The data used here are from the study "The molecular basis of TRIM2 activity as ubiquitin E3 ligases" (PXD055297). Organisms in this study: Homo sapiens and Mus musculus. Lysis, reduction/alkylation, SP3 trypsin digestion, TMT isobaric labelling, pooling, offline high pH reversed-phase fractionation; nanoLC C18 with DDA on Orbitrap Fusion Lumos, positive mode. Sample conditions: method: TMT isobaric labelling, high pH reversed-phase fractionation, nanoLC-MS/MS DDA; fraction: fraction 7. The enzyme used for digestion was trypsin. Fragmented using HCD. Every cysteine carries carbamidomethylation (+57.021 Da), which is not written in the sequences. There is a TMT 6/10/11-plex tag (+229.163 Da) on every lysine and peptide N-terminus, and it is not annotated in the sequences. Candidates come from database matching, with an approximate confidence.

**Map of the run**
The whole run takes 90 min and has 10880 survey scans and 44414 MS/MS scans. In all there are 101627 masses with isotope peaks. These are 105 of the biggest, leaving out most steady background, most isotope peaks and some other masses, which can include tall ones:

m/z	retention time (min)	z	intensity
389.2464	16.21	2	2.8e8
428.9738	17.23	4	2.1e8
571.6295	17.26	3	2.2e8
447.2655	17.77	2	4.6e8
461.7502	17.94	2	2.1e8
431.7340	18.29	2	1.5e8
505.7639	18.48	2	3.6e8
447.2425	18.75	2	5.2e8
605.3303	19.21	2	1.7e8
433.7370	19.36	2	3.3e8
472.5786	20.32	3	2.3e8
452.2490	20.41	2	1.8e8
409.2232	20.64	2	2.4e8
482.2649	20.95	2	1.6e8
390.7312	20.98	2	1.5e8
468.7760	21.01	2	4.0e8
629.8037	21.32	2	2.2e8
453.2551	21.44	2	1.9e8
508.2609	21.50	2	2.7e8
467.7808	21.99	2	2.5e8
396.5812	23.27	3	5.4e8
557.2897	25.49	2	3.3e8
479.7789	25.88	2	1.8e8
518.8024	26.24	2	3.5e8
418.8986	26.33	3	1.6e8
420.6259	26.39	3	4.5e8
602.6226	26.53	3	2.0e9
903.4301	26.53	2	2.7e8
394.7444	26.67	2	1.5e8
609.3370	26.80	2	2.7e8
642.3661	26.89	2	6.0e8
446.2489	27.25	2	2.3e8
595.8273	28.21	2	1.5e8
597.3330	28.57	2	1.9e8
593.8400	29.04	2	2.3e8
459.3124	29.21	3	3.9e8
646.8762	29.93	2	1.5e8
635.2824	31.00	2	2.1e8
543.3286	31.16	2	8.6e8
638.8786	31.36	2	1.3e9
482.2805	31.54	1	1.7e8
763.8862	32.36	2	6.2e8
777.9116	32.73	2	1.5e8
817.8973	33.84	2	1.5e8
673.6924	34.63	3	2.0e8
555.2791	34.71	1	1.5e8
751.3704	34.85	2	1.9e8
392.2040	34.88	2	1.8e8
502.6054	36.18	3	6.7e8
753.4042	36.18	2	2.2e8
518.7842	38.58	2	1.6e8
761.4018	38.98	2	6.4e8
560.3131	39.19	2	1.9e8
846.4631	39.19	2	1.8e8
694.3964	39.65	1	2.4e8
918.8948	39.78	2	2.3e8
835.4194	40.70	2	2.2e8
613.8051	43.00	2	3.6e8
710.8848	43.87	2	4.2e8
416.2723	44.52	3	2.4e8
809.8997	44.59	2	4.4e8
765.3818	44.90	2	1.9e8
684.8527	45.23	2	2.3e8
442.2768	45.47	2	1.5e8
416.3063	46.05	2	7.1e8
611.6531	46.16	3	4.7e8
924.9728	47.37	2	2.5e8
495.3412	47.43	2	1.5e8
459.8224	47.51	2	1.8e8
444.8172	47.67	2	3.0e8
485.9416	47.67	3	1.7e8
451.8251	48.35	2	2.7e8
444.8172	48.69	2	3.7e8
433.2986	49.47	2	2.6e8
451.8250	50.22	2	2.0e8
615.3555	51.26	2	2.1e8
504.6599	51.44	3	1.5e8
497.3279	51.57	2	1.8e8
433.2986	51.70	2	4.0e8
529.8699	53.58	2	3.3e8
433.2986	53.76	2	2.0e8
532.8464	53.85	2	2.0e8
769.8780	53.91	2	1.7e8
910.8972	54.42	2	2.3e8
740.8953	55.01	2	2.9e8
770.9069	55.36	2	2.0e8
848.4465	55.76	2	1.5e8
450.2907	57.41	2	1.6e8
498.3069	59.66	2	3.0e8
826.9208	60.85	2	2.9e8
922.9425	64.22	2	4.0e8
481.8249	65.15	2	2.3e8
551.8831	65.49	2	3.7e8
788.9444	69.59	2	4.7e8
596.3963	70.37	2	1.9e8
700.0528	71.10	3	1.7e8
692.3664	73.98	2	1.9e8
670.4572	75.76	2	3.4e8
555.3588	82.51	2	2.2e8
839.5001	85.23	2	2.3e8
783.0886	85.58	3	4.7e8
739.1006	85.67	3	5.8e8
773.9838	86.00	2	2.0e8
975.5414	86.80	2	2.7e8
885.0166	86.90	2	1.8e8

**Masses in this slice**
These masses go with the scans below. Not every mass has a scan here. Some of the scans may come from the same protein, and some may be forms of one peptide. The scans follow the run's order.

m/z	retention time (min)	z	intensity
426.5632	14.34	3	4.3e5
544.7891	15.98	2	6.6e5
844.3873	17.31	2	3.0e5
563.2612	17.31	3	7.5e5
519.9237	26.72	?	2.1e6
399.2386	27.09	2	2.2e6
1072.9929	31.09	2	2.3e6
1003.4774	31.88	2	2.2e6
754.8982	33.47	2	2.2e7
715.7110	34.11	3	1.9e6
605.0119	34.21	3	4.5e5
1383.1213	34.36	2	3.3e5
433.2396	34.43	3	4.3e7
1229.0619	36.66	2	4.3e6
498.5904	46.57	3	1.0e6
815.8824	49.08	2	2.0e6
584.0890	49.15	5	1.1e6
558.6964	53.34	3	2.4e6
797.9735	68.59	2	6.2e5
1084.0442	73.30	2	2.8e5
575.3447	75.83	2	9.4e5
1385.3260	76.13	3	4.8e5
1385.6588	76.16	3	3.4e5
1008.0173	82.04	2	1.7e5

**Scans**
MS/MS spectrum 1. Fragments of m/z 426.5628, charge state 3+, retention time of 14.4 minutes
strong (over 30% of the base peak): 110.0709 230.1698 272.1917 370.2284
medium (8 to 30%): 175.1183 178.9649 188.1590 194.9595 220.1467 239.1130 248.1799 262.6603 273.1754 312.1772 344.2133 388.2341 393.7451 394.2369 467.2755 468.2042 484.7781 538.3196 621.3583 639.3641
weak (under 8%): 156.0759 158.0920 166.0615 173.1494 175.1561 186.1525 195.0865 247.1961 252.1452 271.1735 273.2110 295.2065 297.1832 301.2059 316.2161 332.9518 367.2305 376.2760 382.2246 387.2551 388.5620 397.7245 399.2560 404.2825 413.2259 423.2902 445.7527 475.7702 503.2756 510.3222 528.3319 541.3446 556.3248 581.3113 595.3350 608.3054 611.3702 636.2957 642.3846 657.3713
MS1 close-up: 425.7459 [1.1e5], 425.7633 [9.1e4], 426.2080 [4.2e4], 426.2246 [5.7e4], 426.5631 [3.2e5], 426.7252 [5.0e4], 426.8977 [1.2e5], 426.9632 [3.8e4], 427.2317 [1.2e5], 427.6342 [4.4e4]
Fragment matches: no assignments
First choice: not identified

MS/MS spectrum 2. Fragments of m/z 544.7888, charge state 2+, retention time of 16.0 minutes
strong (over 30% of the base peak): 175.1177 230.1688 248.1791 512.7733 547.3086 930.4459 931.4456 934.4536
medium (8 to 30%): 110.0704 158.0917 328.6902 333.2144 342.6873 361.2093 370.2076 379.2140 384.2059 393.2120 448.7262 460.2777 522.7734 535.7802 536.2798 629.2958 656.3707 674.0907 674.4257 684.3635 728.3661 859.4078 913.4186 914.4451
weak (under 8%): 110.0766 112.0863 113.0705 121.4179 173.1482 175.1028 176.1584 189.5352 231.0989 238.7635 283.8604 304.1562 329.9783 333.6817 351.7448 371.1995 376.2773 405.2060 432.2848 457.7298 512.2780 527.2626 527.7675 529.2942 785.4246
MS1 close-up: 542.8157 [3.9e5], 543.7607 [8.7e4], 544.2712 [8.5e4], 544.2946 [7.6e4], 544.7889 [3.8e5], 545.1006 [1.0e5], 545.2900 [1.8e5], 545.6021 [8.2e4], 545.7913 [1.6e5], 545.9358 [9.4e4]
Fragment matches: 175.1177: y1, 230.1688: intact tag, 547.3086: b3, 536.2798: precursor-NH3 2+, 728.3661: y6, 361.2093: b1, 460.2777: b2, 384.2059: b5-H2O 2+, 342.6873: b4 2+, 914.4451: b6, 684.3635: b4, 110.0704: H immonium, 535.7802: precursor-H2O 2+, 629.2958: y5, 393.2120: b5 2+, 333.2144: a1, 158.0917: y1-NH3, 656.3707: a4, 448.7262: b6-H2O 2+, 785.4246: b5, 529.2942: b3-H2O, 405.2060: y3, 304.1562: y2, 457.7298: b6 2+, 333.6817: b4-H2O 2+, 112.0863: R-NH3 immonium, 432.2848: a2
First choice: MVSHTER
ID confidence: 0.95

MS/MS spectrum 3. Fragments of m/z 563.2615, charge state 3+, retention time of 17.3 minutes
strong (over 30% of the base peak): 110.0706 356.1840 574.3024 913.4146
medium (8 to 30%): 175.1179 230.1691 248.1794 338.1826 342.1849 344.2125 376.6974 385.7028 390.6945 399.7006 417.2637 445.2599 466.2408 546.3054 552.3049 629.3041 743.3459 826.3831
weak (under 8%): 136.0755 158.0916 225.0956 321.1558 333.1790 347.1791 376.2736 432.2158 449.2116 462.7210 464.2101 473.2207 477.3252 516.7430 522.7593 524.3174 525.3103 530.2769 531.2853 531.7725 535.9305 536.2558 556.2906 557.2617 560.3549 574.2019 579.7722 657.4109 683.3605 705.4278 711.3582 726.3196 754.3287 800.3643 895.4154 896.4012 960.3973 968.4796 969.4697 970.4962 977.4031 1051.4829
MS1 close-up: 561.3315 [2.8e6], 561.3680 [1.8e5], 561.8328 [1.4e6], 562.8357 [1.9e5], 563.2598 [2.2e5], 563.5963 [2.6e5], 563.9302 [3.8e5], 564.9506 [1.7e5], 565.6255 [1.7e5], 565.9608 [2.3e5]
Fragment matches: 574.3024: b3, 110.0706: H immonium, 913.4146: y7-CH4SO, 356.1840: b4 2+, 826.3831: y6-CH4SO, 445.2599: b2, 743.3459: y5, 399.7006: b5 2+, 230.1691: intact tag, 546.3054: a3, 175.1179: y1, 629.3041: y4, 466.2408: y3, 338.1826: y2, 390.6945: b5-H2O 2+, 417.2637: a2, 344.2125: b1, 711.3582: b4, 726.3196: y5-NH3, 136.0755: Y immonium, 557.2617: precursor-H2O 3+, 321.1558: y2-NH3, 158.0916: y1-NH3, 977.4031: y7, 473.2207: b6 2+, 225.0956: HS internal, 347.1791: b4-H2O 2+, 449.2116: y3-NH3, 464.2101: b6-H2O 2+, 556.2906: b3-H2O
First choice: NTEHSM(ox)NYQYR
ID confidence: 0.99

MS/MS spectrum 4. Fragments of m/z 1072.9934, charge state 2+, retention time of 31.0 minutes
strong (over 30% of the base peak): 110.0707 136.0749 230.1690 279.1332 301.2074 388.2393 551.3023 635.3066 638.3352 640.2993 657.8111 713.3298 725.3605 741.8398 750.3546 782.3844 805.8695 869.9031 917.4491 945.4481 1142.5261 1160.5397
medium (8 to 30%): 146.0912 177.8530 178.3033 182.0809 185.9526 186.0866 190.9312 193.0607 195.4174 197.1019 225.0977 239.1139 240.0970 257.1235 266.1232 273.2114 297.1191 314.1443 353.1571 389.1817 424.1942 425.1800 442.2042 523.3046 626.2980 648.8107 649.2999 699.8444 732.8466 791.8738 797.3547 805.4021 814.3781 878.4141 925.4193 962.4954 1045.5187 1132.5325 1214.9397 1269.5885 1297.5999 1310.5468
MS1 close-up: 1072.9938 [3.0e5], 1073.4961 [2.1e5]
Fragment matches: 782.3844: b6, 1160.5397: b9, 945.4481: b7, 230.1690: intact tag, 279.1332: y2, 805.8695: b13 2+, 110.0707: H immonium, 713.3298: b11 2+, 301.2074: b1, 741.8398: b12 2+, 917.4491: a7, 725.3605: b5, 638.3352: b4, 640.2993: b10-H2O 2+, 551.3023: b3, 869.9031: b14 2+, 1142.5261: b9-H2O, 388.2393: b2, 136.0749: Y immonium, 266.1232: HQ internal, 225.0977: SH internal, 649.2999: b10 2+, 1297.5999: b10, 797.3547: b13-NH3 2+, 273.2114: a1, 257.1235: QQ internal, 182.0809: y1, 389.1817: y3-H2O, 197.1019: SH-CO internal, 314.1443: QGQ internal, 523.3046: a3, 925.4193: b15-NH3 2+, 353.1571: QSH internal, 442.2042: QGQQ internal, 732.8466: b12-H2O 2+, 186.0866: QG internal
First choice: ASYSSGYQSHQGQQQPY
ID confidence: 0.99

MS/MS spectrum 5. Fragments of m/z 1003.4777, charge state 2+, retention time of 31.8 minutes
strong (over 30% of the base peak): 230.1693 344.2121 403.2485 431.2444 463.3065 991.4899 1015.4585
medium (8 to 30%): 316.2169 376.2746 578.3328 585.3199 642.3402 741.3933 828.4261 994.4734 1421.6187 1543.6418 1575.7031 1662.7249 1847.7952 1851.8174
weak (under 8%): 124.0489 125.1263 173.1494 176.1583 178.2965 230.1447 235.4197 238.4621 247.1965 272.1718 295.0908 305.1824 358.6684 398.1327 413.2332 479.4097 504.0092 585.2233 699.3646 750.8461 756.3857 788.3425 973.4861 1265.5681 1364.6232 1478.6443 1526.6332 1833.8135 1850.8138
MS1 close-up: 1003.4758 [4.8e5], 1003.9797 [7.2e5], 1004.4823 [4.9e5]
Fragment matches: 463.3065: y2, 230.1693: intact tag, 431.2444: b2, 344.2121: b1, 403.2485: a2, 1015.4585: b10, 991.4899: y6, 376.2746: y1, 1543.6418: b14, 316.2169: a1, 1575.7031: y14, 578.3328: y3, 828.4261: y5, 741.3933: y4, 1421.6187: y12, 642.3402: b5, 1662.7249: y15, 994.4734: precursor-H2O 2+, 585.3199: b4, 1265.5681: b12, 1526.6332: b14-NH3, 1478.6443: y13, 756.3857: b7, 699.3646: b6, 1364.6232: y11, 973.4861: y6-H2O, 413.2332: b2-H2O
First choice: NSPGGGGGSDYSYDSK
ID confidence: 0.99

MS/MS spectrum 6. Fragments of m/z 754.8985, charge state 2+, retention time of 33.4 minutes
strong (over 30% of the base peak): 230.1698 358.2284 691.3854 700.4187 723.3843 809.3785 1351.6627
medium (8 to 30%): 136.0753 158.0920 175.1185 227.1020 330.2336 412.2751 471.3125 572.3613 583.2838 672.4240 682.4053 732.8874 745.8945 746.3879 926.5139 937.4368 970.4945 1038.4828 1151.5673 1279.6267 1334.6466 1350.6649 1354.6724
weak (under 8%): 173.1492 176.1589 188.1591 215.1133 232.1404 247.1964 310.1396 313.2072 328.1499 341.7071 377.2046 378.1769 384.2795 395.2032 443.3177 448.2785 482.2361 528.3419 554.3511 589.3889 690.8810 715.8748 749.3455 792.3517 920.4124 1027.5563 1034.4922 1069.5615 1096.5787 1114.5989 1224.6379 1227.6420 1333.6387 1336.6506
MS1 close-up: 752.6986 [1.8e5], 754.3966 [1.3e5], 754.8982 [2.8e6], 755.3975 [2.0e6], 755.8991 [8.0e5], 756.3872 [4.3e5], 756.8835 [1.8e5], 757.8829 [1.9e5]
Fragment matches: 358.2284: b1, 230.1698: intact tag, 700.4187: b4, 809.3785: y7, 1151.5673: y10, 471.3125: b2, 572.3613: b3, 1038.4828: y9, 330.2336: a1, 583.2838: y5, 746.3879: precursor-NH3 2+, 175.1185: y1, 926.5139: b6, 672.4240: a4, 937.4368: y8, 745.8945: precursor-H2O 2+, 227.1020: PE internal, 682.4053: b4-H2O, 136.0753: Y immonium, 158.0920: y1-NH3, 215.1133: y2-NH3, 443.3177: a2, 378.1769: y3-NH3, 792.3517: y7-NH3, 328.1499: PET internal, 554.3511: b3-H2O, 920.4124: y8-NH3, 395.2032: y3, 310.1396: PET-H2O internal, 482.2361: y4, 1027.5563: b7, 1096.5787: b8-H2O, 232.1404: y2, 1114.5989: b8
First choice: QLTQPETSYGR
ID confidence: 0.99

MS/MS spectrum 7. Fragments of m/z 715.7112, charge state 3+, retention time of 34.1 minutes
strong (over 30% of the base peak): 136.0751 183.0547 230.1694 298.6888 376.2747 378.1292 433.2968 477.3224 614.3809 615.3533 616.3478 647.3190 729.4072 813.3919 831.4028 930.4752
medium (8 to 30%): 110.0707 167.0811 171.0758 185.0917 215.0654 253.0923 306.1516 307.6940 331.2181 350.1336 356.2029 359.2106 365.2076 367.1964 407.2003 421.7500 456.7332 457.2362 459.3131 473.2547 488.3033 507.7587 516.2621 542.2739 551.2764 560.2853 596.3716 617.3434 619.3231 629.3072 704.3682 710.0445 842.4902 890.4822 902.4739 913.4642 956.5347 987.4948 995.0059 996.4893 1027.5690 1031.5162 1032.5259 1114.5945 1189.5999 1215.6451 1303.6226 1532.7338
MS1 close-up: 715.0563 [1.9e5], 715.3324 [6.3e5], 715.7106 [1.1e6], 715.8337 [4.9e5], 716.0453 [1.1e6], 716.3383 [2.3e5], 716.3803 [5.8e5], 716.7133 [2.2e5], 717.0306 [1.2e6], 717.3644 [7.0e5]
Fragment matches: 647.3190: b4, 477.3224: y2, 614.3809: y3, 376.2747: y1, 831.4028: b6, 729.4072: y4, 230.1694: intact tag, 930.4752: b7, 813.3919: b6-H2O, 298.6888: y3-H2O 2+, 307.6940: y3 2+, 110.0707: H immonium, 560.2853: b3, 629.3072: b4-H2O, 542.2739: b3-H2O, 359.2106: b1, 619.3231: a4, 902.4739: a7, 956.5347: y6, 1303.6226: b11, 596.3716: y3-H2O, 473.2547: b2, 1032.5259: b8 iso1, 1031.5162: b8, 842.4902: y5, 1114.5945: y8, 185.0917: SP internal, 1027.5690: y7, 356.2029: y4-H2O 2+, 253.0923: DH internal, 167.0811: SP-H2O internal, 1215.6451: y9, 331.2181: a1, 365.2076: y4 2+, 421.7500: y5 2+, 459.3131: y2-H2O
First choice: ENSSPSVTSANLDHTK
ID confidence: 0.99

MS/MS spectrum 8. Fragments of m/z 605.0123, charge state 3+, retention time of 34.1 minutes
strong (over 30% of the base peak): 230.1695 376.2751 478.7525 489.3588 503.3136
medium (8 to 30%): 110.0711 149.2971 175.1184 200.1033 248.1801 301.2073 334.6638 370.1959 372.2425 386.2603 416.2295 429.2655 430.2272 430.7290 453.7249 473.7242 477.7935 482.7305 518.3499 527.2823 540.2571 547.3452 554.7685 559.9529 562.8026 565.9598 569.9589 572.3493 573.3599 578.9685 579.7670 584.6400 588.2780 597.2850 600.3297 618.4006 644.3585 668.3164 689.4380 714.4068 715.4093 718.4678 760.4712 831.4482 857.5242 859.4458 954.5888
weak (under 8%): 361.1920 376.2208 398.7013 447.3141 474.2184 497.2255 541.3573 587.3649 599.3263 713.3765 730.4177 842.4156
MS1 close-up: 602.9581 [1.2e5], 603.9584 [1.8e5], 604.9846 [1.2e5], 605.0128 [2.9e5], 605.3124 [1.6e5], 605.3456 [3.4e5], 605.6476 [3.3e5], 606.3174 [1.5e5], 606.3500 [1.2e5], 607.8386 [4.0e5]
Fragment matches: 376.2751: y1, 230.1695: intact tag, 489.3588: y2, 478.7525: b7 2+, 477.7935: y7 2+, 857.5242: y6, 689.4380: y4, 859.4458: b6, 430.2272: b6 2+, 831.4482: a6, 618.4006: y3, 760.4712: y5, 527.2823: b8 2+, 562.8026: b9 2+, 954.5888: y7, 429.2655: y6 2+, 713.3765: b5-NH3, 599.3263: precursor-NH3 3+, 842.4156: b6-NH3
First choice: RAEGSEPPAAELK
ID confidence: 0.99

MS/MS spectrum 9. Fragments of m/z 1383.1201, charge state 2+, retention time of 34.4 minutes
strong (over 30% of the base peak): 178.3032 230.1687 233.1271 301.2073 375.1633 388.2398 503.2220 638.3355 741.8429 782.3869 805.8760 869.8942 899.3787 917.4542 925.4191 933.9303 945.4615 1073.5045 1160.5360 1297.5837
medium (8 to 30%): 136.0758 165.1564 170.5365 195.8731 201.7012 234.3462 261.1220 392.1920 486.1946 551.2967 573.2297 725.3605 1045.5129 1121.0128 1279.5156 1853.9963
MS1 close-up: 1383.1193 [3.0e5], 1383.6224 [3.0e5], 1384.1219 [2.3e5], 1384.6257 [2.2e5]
Relative to scan 4, the neutral mass is about 620.25 Da heavier. Recurring here: scan 4's b5, b6, b7, b9, b10, b12 2+, b13 2+ and b14 2+. Moved by the same mass: scan 4's y2 to 899.3787 (y7 here).
Fragment matches: 1073.5045: b8, 1160.5360: b9, 933.9303: b15 2+, 869.8942: b14 2+, 782.3869: b6, 917.4542: a7, 230.1687: intact tag, 1297.5837: b10, 945.4615: b7, 388.2398: b2, 638.3355: b4, 805.8760: b13 2+, 899.3787: y7, 925.4191: b15-NH3 2+, 301.2073: b1, 503.2220: QPYN internal, 233.1271: PY-CO internal, 741.8429: b12 2+, 375.1633: PYN internal, 725.3605: b5, 551.2967: b3, 1045.5129: a8, 1121.0128: b18 2+, 261.1220: PY internal, 136.0758: Y immonium
First choice: ASYSSGYQSHQGQQQPYNQSQY
ID confidence: 0.99

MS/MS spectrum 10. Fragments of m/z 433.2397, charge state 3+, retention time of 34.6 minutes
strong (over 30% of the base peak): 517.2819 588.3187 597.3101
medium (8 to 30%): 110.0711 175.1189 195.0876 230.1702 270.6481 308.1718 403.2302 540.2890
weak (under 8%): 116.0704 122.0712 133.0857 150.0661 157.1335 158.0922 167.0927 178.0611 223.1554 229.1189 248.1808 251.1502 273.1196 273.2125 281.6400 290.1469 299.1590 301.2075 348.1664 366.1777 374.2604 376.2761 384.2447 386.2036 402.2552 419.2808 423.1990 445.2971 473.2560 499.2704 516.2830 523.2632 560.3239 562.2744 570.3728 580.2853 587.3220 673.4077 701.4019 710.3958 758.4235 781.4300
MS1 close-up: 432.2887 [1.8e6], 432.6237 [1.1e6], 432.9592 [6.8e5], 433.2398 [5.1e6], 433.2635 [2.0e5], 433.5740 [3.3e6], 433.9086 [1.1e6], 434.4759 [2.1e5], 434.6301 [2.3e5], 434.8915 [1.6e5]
Fragment matches: 517.2819: b3, 588.3187: b4, 597.3101: y5, 175.1189: y1, 403.2302: y3, 195.0876: GH internal, 110.0711: H immonium, 270.6481: y4 2+, 230.1702: intact tag, 540.2890: y4, 308.1718: IGH internal, 299.1590: y5 2+, 758.4235: b6, 290.1469: y2, 301.2075: b1, 167.0927: GH-CO internal, 560.3239: a4, 402.2552: b2, 701.4019: b5, 273.1196: y2-NH3, 251.1502: HL internal, 273.2125: a1, 223.1554: HL-CO internal, 423.1990: GHLD internal, 710.3958: y6, 386.2036: y3-NH3, 580.2853: y5-NH3, 384.2447: b2-H2O, 673.4077: a5, 158.0922: y1-NH3, 523.2632: y4-NH3, 499.2704: b3-H2O, 229.1189: LD internal, 781.4300: y7, 374.2604: a2, 366.1777: HLD internal
First choice: ATDAIGHLDR
ID confidence: 0.99

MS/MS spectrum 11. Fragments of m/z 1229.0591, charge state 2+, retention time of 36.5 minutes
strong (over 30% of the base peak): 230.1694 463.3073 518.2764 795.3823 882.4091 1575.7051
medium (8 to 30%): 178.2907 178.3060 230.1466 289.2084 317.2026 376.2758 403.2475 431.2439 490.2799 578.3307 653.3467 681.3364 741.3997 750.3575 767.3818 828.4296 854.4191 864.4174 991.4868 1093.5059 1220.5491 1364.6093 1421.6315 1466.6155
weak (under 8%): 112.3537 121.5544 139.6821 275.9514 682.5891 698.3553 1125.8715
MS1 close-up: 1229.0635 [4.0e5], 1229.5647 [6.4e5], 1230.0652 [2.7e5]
Compared with scan 5, this peptide measures about 451.16 Da heavier. Shared peaks include that scan's y2, y3, y4, y5, y6, y11, y12 and y14. Shifted by that mass: that scan's b1 to 795.3823 (b5 here), b2 to 882.4091 (b6 here), b5 to 1093.5059 (b9 here), b10 to 1466.6155 (b14 here).
Fragment matches: 463.3073: y2, 230.1694: intact tag, 795.3823: b5, 882.4091: b6, 518.2764: b3, 1575.7051: y14, 991.4868: y6, 854.4191: a6, 681.3364: b4, 653.3467: a4, 431.2439: b2, 1220.5491: precursor-NH3 2+, 317.2026: b1, 376.2758: y1, 741.3997: y4, 767.3818: a5, 490.2799: a3, 1421.6315: y12, 1466.6155: b14, 828.4296: y5, 1093.5059: b9, 403.2475: a2, 578.3307: y3, 289.2084: a1, 1364.6093: y11
First choice: SNSYNSPGGGGGSDYSYDSK
ID confidence: 0.99

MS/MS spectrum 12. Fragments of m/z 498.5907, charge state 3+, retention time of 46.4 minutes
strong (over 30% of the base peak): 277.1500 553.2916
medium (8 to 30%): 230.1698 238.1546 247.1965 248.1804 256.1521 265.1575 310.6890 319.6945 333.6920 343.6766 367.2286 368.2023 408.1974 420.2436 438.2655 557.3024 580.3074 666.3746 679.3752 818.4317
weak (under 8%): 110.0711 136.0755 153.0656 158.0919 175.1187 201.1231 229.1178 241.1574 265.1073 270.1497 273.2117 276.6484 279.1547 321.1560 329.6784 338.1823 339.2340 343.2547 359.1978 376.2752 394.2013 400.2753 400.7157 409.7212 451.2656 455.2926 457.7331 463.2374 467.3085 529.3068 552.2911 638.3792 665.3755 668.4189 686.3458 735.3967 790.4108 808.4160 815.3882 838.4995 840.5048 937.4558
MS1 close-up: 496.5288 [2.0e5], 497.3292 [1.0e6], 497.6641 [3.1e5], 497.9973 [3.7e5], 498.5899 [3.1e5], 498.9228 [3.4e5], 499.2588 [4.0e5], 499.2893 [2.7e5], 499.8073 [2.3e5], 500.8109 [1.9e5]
Fragment matches: 230.1698: intact tag, 420.2436: b1, 580.3074: y4, 557.3024: b2, 408.1974: b4 2+, 679.3752: y5, 343.6766: b3 2+, 279.1547: b2 2+, 175.1187: y1, 451.2656: y3, 110.0711: H immonium, 270.1497: b2-H2O 2+, 808.4160: y6, 321.1560: y2-NH3, 136.0755: Y immonium, 338.1823: y2, 937.4558: y7, 529.3068: a2, 158.0919: y1-NH3, 815.3882: b4, 790.4108: y6-H2O, 686.3458: b3, 457.7331: b5 2+
First choice: W(kyn)HEEVEIYR
ID confidence: 0.90

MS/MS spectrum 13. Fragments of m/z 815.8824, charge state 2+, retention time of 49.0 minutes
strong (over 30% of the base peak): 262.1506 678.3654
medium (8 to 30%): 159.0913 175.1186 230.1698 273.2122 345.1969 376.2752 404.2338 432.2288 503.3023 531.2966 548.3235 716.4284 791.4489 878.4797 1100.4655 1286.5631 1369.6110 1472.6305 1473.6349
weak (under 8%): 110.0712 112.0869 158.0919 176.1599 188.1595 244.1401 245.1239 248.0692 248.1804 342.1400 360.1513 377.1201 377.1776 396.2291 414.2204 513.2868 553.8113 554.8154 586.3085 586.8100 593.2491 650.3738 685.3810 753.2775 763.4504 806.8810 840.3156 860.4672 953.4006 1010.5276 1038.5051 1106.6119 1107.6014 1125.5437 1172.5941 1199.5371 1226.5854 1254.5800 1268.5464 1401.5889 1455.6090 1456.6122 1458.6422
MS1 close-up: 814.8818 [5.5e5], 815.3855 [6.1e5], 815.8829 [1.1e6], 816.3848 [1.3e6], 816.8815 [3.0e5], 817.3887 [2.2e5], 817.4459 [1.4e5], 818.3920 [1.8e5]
Fragment matches: 262.1506: y2, 678.3654: b4, 230.1698: intact tag, 432.2288: b2, 531.2966: b3, 345.1969: b1, 1286.5631: y11, 791.4489: b5, 503.3023: a3, 1369.6110: b10, 175.1186: y1, 1100.4655: y9, 878.4797: b6, 404.2338: a2, 806.8810: precursor-H2O 2+, 158.0919: y1-NH3, 377.1776: y3, 245.1239: y2-NH3, 840.3156: y7, 650.3738: a4, 953.4006: y8, 860.4672: b6-H2O, 248.0692: SC internal, 1199.5371: y10, 513.2868: b3-H2O, 360.1513: y3-NH3, 763.4504: a5, 593.2491: y5, 753.2775: y6, 1038.5051: b7, 244.1401: y2-H2O, 1254.5800: b9, 1268.5464: y11-H2O, 1125.5437: b8, 112.0869: R-NH3 immonium, 1226.5854: a9, 414.2204: b2-H2O
First choice: DSVFLSCSEDSR
ID confidence: 0.99

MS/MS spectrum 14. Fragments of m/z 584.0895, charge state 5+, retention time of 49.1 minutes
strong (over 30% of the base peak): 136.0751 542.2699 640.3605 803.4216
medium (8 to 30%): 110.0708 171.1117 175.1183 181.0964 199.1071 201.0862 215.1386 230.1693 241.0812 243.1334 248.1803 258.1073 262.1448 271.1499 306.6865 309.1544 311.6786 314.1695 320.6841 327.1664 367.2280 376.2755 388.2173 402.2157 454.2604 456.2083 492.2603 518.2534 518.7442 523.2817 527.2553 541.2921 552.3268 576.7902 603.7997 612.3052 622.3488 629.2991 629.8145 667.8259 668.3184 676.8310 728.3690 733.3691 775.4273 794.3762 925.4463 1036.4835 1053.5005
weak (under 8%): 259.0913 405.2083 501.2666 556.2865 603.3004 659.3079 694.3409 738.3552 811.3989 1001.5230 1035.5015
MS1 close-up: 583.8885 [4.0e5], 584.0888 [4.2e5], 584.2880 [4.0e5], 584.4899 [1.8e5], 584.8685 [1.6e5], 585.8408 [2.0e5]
Relative to scan 2, this peptide measures about 1827.85 Da heavier. Recurring here: scan 2's y1, y3, y5 and y6.
Fragment matches: 803.4216: b5, 640.3605: b4, 136.0751: Y immonium, 542.2699: y4, 541.2921: b3, 402.2157: b5 2+, 925.4463: y8-CH4SO, 230.1693: intact tag, 1053.5005: y9-CH4SO, 241.0812: EE-H2O internal, 175.1183: y1, 243.1334: EL internal, 523.2817: b3-H2O, 492.2603: b7-H2O 2+, 262.1448: b3-H2O 2+, 327.1664: PTQ internal, 775.4273: a5, 629.2991: y5, 311.6786: b4-H2O 2+, 181.0964: PT-H2O internal, 215.1386: EL-CO internal, 320.6841: b4 2+, 271.1499: b3 2+, 622.3488: b4-H2O, 171.1117: AV internal, 367.2280: b1, 629.8145: b9 2+, 456.2083: PTQE internal, 309.1544: PTQ-H2O internal, 199.1071: PT internal, 728.3690: y6, 258.1073: QE internal, 314.1695: LEA internal, 201.0862: EA internal, 110.0708: H immonium, 454.2604: b2, 501.2666: b7 2+, 259.0913: EE internal, 694.3409: b10 2+, 405.2083: y3, 811.3989: y7-CH4SO, 556.2865: b8-H2O 2+, 1001.5230: b7
First choice: HSSVYPTQEELEAVQNM(ox)VSHTER
ID confidence: 0.90

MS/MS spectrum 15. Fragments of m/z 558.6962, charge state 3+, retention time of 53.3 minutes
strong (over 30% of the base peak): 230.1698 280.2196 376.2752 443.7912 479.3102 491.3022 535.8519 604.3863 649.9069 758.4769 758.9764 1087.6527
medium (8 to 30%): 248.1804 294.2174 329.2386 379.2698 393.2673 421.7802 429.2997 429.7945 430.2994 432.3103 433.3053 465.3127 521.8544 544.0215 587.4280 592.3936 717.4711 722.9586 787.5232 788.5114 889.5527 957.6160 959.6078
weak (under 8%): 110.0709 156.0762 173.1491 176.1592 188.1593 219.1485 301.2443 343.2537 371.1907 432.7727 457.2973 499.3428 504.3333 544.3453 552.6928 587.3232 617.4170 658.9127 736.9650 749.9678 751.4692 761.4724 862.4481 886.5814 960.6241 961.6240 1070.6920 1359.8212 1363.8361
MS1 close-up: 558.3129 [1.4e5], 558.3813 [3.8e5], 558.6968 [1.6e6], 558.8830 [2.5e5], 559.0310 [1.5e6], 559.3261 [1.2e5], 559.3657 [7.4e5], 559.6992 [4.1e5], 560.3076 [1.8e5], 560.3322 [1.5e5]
Fragment matches: 230.1698: intact tag, 376.2752: y1, 479.3102: b5 2+, 535.8519: b6 2+, 604.3863: y3, 491.3022: y2, 649.9069: b8 2+, 1087.6527: y8, 443.7912: b4 2+, 294.2174: b1 2+, 587.4280: b1, 717.4711: y4, 788.5114: y5, 393.2673: b3 2+, 592.3936: b7 2+, 957.6160: b5, 889.5527: y6, 886.5814: b4, 1070.6920: b6, 552.6928: precursor-H2O 3+, 371.1907: PTTA internal
First choice: KPTTALLDK
ID confidence: 0.99

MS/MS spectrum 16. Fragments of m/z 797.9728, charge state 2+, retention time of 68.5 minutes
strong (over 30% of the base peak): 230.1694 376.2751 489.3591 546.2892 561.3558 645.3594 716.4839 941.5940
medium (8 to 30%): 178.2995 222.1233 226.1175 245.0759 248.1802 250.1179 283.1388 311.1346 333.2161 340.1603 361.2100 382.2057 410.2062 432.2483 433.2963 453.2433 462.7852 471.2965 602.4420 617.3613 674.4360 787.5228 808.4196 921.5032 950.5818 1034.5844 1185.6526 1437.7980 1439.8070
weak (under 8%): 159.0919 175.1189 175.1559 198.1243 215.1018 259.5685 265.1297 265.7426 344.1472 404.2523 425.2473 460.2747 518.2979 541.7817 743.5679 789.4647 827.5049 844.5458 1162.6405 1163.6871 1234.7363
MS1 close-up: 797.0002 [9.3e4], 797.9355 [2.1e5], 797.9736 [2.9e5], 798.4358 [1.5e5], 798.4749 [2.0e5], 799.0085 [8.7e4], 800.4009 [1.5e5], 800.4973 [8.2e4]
Fragment matches: 376.2751: y1, 230.1694: intact tag, 546.2892: b3, 645.3594: b4, 561.3558: y3, 808.4196: b5, 950.5818: y6, 433.2963: y2, 361.2100: b1, 921.5032: b6, 674.4360: y4, 1034.5844: b7, 617.3613: a4, 333.2161: a1, 787.5228: y5, 432.2483: b2, 404.2523: a2, 1234.7363: y9, 789.4647: precursor-NH3 2+, 1162.6405: b8, 1163.6871: y8, 518.2979: a3
First choice: MANVYLIQGK
ID confidence: 0.99

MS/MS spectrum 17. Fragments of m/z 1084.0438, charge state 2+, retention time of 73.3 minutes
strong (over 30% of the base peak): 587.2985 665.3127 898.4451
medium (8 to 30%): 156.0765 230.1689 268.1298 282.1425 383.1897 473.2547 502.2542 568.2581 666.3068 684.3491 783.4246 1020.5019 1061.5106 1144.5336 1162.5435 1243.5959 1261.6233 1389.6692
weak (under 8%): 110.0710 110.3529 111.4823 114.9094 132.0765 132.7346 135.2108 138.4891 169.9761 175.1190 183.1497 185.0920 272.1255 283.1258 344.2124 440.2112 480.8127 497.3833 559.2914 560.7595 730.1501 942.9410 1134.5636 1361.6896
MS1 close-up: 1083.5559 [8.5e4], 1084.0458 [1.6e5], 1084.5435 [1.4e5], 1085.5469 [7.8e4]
Fragment matches: 665.3127: y6, 898.4451: b6, 587.2985: b3, 230.1689: intact tag, 1389.6692: b10, 783.4246: b5, 1261.6233: b9, 1061.5106: b7, 568.2581: y5, 1162.5435: b8, 473.2547: b2, 1144.5336: b8-H2O, 383.1897: PPST internal, 684.3491: b4, 282.1425: PPS internal, 1134.5636: a8, 1361.6896: a10, 344.2124: b1, 440.2112: ENPV internal, 283.1258: y2, 185.0920: PS internal
First choice: NENPVDYTVQIPPSTTY
ID confidence: 0.99

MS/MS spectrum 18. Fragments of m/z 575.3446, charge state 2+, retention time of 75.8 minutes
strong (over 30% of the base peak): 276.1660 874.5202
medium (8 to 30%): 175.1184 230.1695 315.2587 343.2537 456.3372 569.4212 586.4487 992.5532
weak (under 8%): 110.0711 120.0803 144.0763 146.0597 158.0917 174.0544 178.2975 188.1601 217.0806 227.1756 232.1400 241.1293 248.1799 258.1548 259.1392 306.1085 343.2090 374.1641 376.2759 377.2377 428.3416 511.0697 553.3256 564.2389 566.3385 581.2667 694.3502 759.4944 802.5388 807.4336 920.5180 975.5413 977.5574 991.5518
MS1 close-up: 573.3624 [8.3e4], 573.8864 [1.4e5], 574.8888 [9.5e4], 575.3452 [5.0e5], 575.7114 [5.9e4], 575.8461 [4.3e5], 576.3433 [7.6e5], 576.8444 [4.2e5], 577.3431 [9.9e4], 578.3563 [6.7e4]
Fragment matches: 276.1660: y2, 874.5202: b5, 230.1695: intact tag, 343.2537: b1, 456.3372: b2, 175.1184: y1, 315.2587: a1, 569.4212: b3, 259.1392: y2-NH3, 807.4336: y6, 759.4944: b4, 158.0917: y1-NH3, 564.2389: y4-NH3, 566.3385: precursor-H2O 2+, 694.3502: y5, 258.1548: y2-H2O, 581.2667: y4, 227.1756: LL internal, 374.1641: y3-NH3, 217.0806: DT internal, 428.3416: a2, 306.1085: W(kyn)D internal
First choice: ILLW(kyn)DTR
ID confidence: 0.90

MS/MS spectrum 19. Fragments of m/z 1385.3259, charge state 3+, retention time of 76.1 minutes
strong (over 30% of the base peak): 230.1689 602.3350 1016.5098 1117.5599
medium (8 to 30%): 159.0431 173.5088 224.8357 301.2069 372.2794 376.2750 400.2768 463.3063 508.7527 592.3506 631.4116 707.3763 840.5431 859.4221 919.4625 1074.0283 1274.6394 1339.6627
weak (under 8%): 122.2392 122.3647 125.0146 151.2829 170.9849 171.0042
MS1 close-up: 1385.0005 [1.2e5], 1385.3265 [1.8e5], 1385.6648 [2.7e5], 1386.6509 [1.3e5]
Fragment matches: 1016.5098: b7, 230.1689: intact tag, 602.3350: b4, 1117.5599: y8, 592.3506: y3, 707.3763: y4, 400.2768: b2, 376.2750: y1, 1074.0283: b15 2+, 463.3063: y2, 372.2794: a2, 919.4625: y6, 301.2069: b1, 508.7527: y7 2+
First choice: AVSDWIDEQEKGNSELSEAENMDTPPDDESK isolated at M+1
ID confidence: 0.90

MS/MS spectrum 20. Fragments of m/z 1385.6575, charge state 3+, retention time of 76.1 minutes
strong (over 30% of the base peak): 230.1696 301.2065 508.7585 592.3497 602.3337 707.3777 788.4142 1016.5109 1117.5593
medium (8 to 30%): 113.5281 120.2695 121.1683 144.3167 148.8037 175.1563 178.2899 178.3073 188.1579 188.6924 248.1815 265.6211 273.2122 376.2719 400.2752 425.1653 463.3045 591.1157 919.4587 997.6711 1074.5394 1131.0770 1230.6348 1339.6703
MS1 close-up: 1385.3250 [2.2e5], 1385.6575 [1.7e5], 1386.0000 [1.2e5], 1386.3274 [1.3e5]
Fragment matches: 230.1696: intact tag, 1016.5109: b7, 602.3337: b4, 592.3497: y3, 301.2065: b1, 707.3777: y4, 508.7585: y7 2+, 1117.5593: y8, 788.4142: b5, 463.3045: y2, 1074.5394: b15 2+, 400.2752: b2, 1131.0770: b16 2+, 919.4587: y6, 425.1653: PPDD internal, 376.2719: y1, 273.2122: a1
First choice: AVSDWIDEQEKGN(deam)SELSEAENMDTPPDDESK isolated at M+1
ID confidence: 0.50
Next best: AVSDWIDEQEKGNSELSEAENMDTPPDDESK isolated at M+2 (confidence 0.20); AVSDWIDEQ(deam)EKGNSELSEAENMDTPPDDESK isolated at M+1 (confidence 0.15); AVSDWIDEQEKGNSELSEAEN(deam)MDTPPDDESK isolated at M+1 (confidence 0.05)
Deamidation and a 13C precursor both add about 1 Da.

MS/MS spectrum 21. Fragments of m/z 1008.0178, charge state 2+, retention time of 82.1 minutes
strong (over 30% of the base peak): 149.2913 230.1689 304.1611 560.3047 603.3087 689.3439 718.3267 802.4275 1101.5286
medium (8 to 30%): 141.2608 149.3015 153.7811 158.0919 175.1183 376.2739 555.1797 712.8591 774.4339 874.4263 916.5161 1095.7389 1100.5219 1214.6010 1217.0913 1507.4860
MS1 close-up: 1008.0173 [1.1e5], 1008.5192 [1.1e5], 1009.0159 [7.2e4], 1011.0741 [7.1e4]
Fragment matches: no assignments
First choice: unidentified

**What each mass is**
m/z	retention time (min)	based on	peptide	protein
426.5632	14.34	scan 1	no label	-
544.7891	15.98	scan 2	MVSHTER	Ilf3
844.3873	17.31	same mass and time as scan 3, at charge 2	NTEHSM(ox)NYQYR	Ilf3
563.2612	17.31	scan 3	NTEHSM(ox)NYQYR	Ilf3
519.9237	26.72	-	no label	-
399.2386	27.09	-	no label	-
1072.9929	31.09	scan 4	ASYSSGYQSHQGQQQPY	Ilf3
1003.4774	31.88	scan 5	NSPGGGGGSDYSYDSK	Ilf3
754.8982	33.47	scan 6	QLTQPETSYGR	Dbnl
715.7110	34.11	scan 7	ENSSPSVTSANLDHTK	Ccnk
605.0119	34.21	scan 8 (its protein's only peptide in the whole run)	RAEGSEPPAAELK	Tmem237 (rests on one peptide)
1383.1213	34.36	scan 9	ASYSSGYQSHQGQQQPYNQSQY	Ilf3
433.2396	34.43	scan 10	ATDAIGHLDR	Ilf3
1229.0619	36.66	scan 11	SNSYNSPGGGGGSDYSYDSK	Ilf3
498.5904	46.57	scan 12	W(kyn)HEEVEIYR	APOA1 of Bos taurus, a contaminant
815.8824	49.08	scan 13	DSVFLSCSEDSR	Wdr77
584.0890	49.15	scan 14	HSSVYPTQEELEAVQNM(ox)VSHTER	Ilf3
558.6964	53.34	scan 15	KPTTALLDK	Ilf3
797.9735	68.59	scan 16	MANVYLIQGK	Plod2
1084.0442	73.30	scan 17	NENPVDYTVQIPPSTTY	Ilf3
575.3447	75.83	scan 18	ILLW(kyn)DTR	Wdr77 (or a close relative)
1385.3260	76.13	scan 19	AVSDWIDEQEKGNSELSEAENMDTPPDDESK isolated at M+1	Ilf3
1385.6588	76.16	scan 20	AVSDWIDEQEKGN(deam)SELSEAENMDTPPDDESK isolated at M+1 (uncertain)	Ilf3
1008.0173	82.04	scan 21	no label	-

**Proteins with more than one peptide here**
- Scans 2, 3, 4, 5, 9, 10, 11, 14, 15, 17, 19 and 20: 11 peptides of Interleukin enhancer-binding factor 3 (Ilf3, Q9Z1X4). These scans cover residues 18-40, 44-74, 119-127, 299-308, 349-365, 744-765, 789-808 and 888-898 of its 898 residues.
- Scans 13 and 18: 2 peptides of Methylosome protein WDR77 (Wdr77, Q99J09). These scans cover residues 180-198 of its 342 residues. 1 of the peptides could also come from a close relative.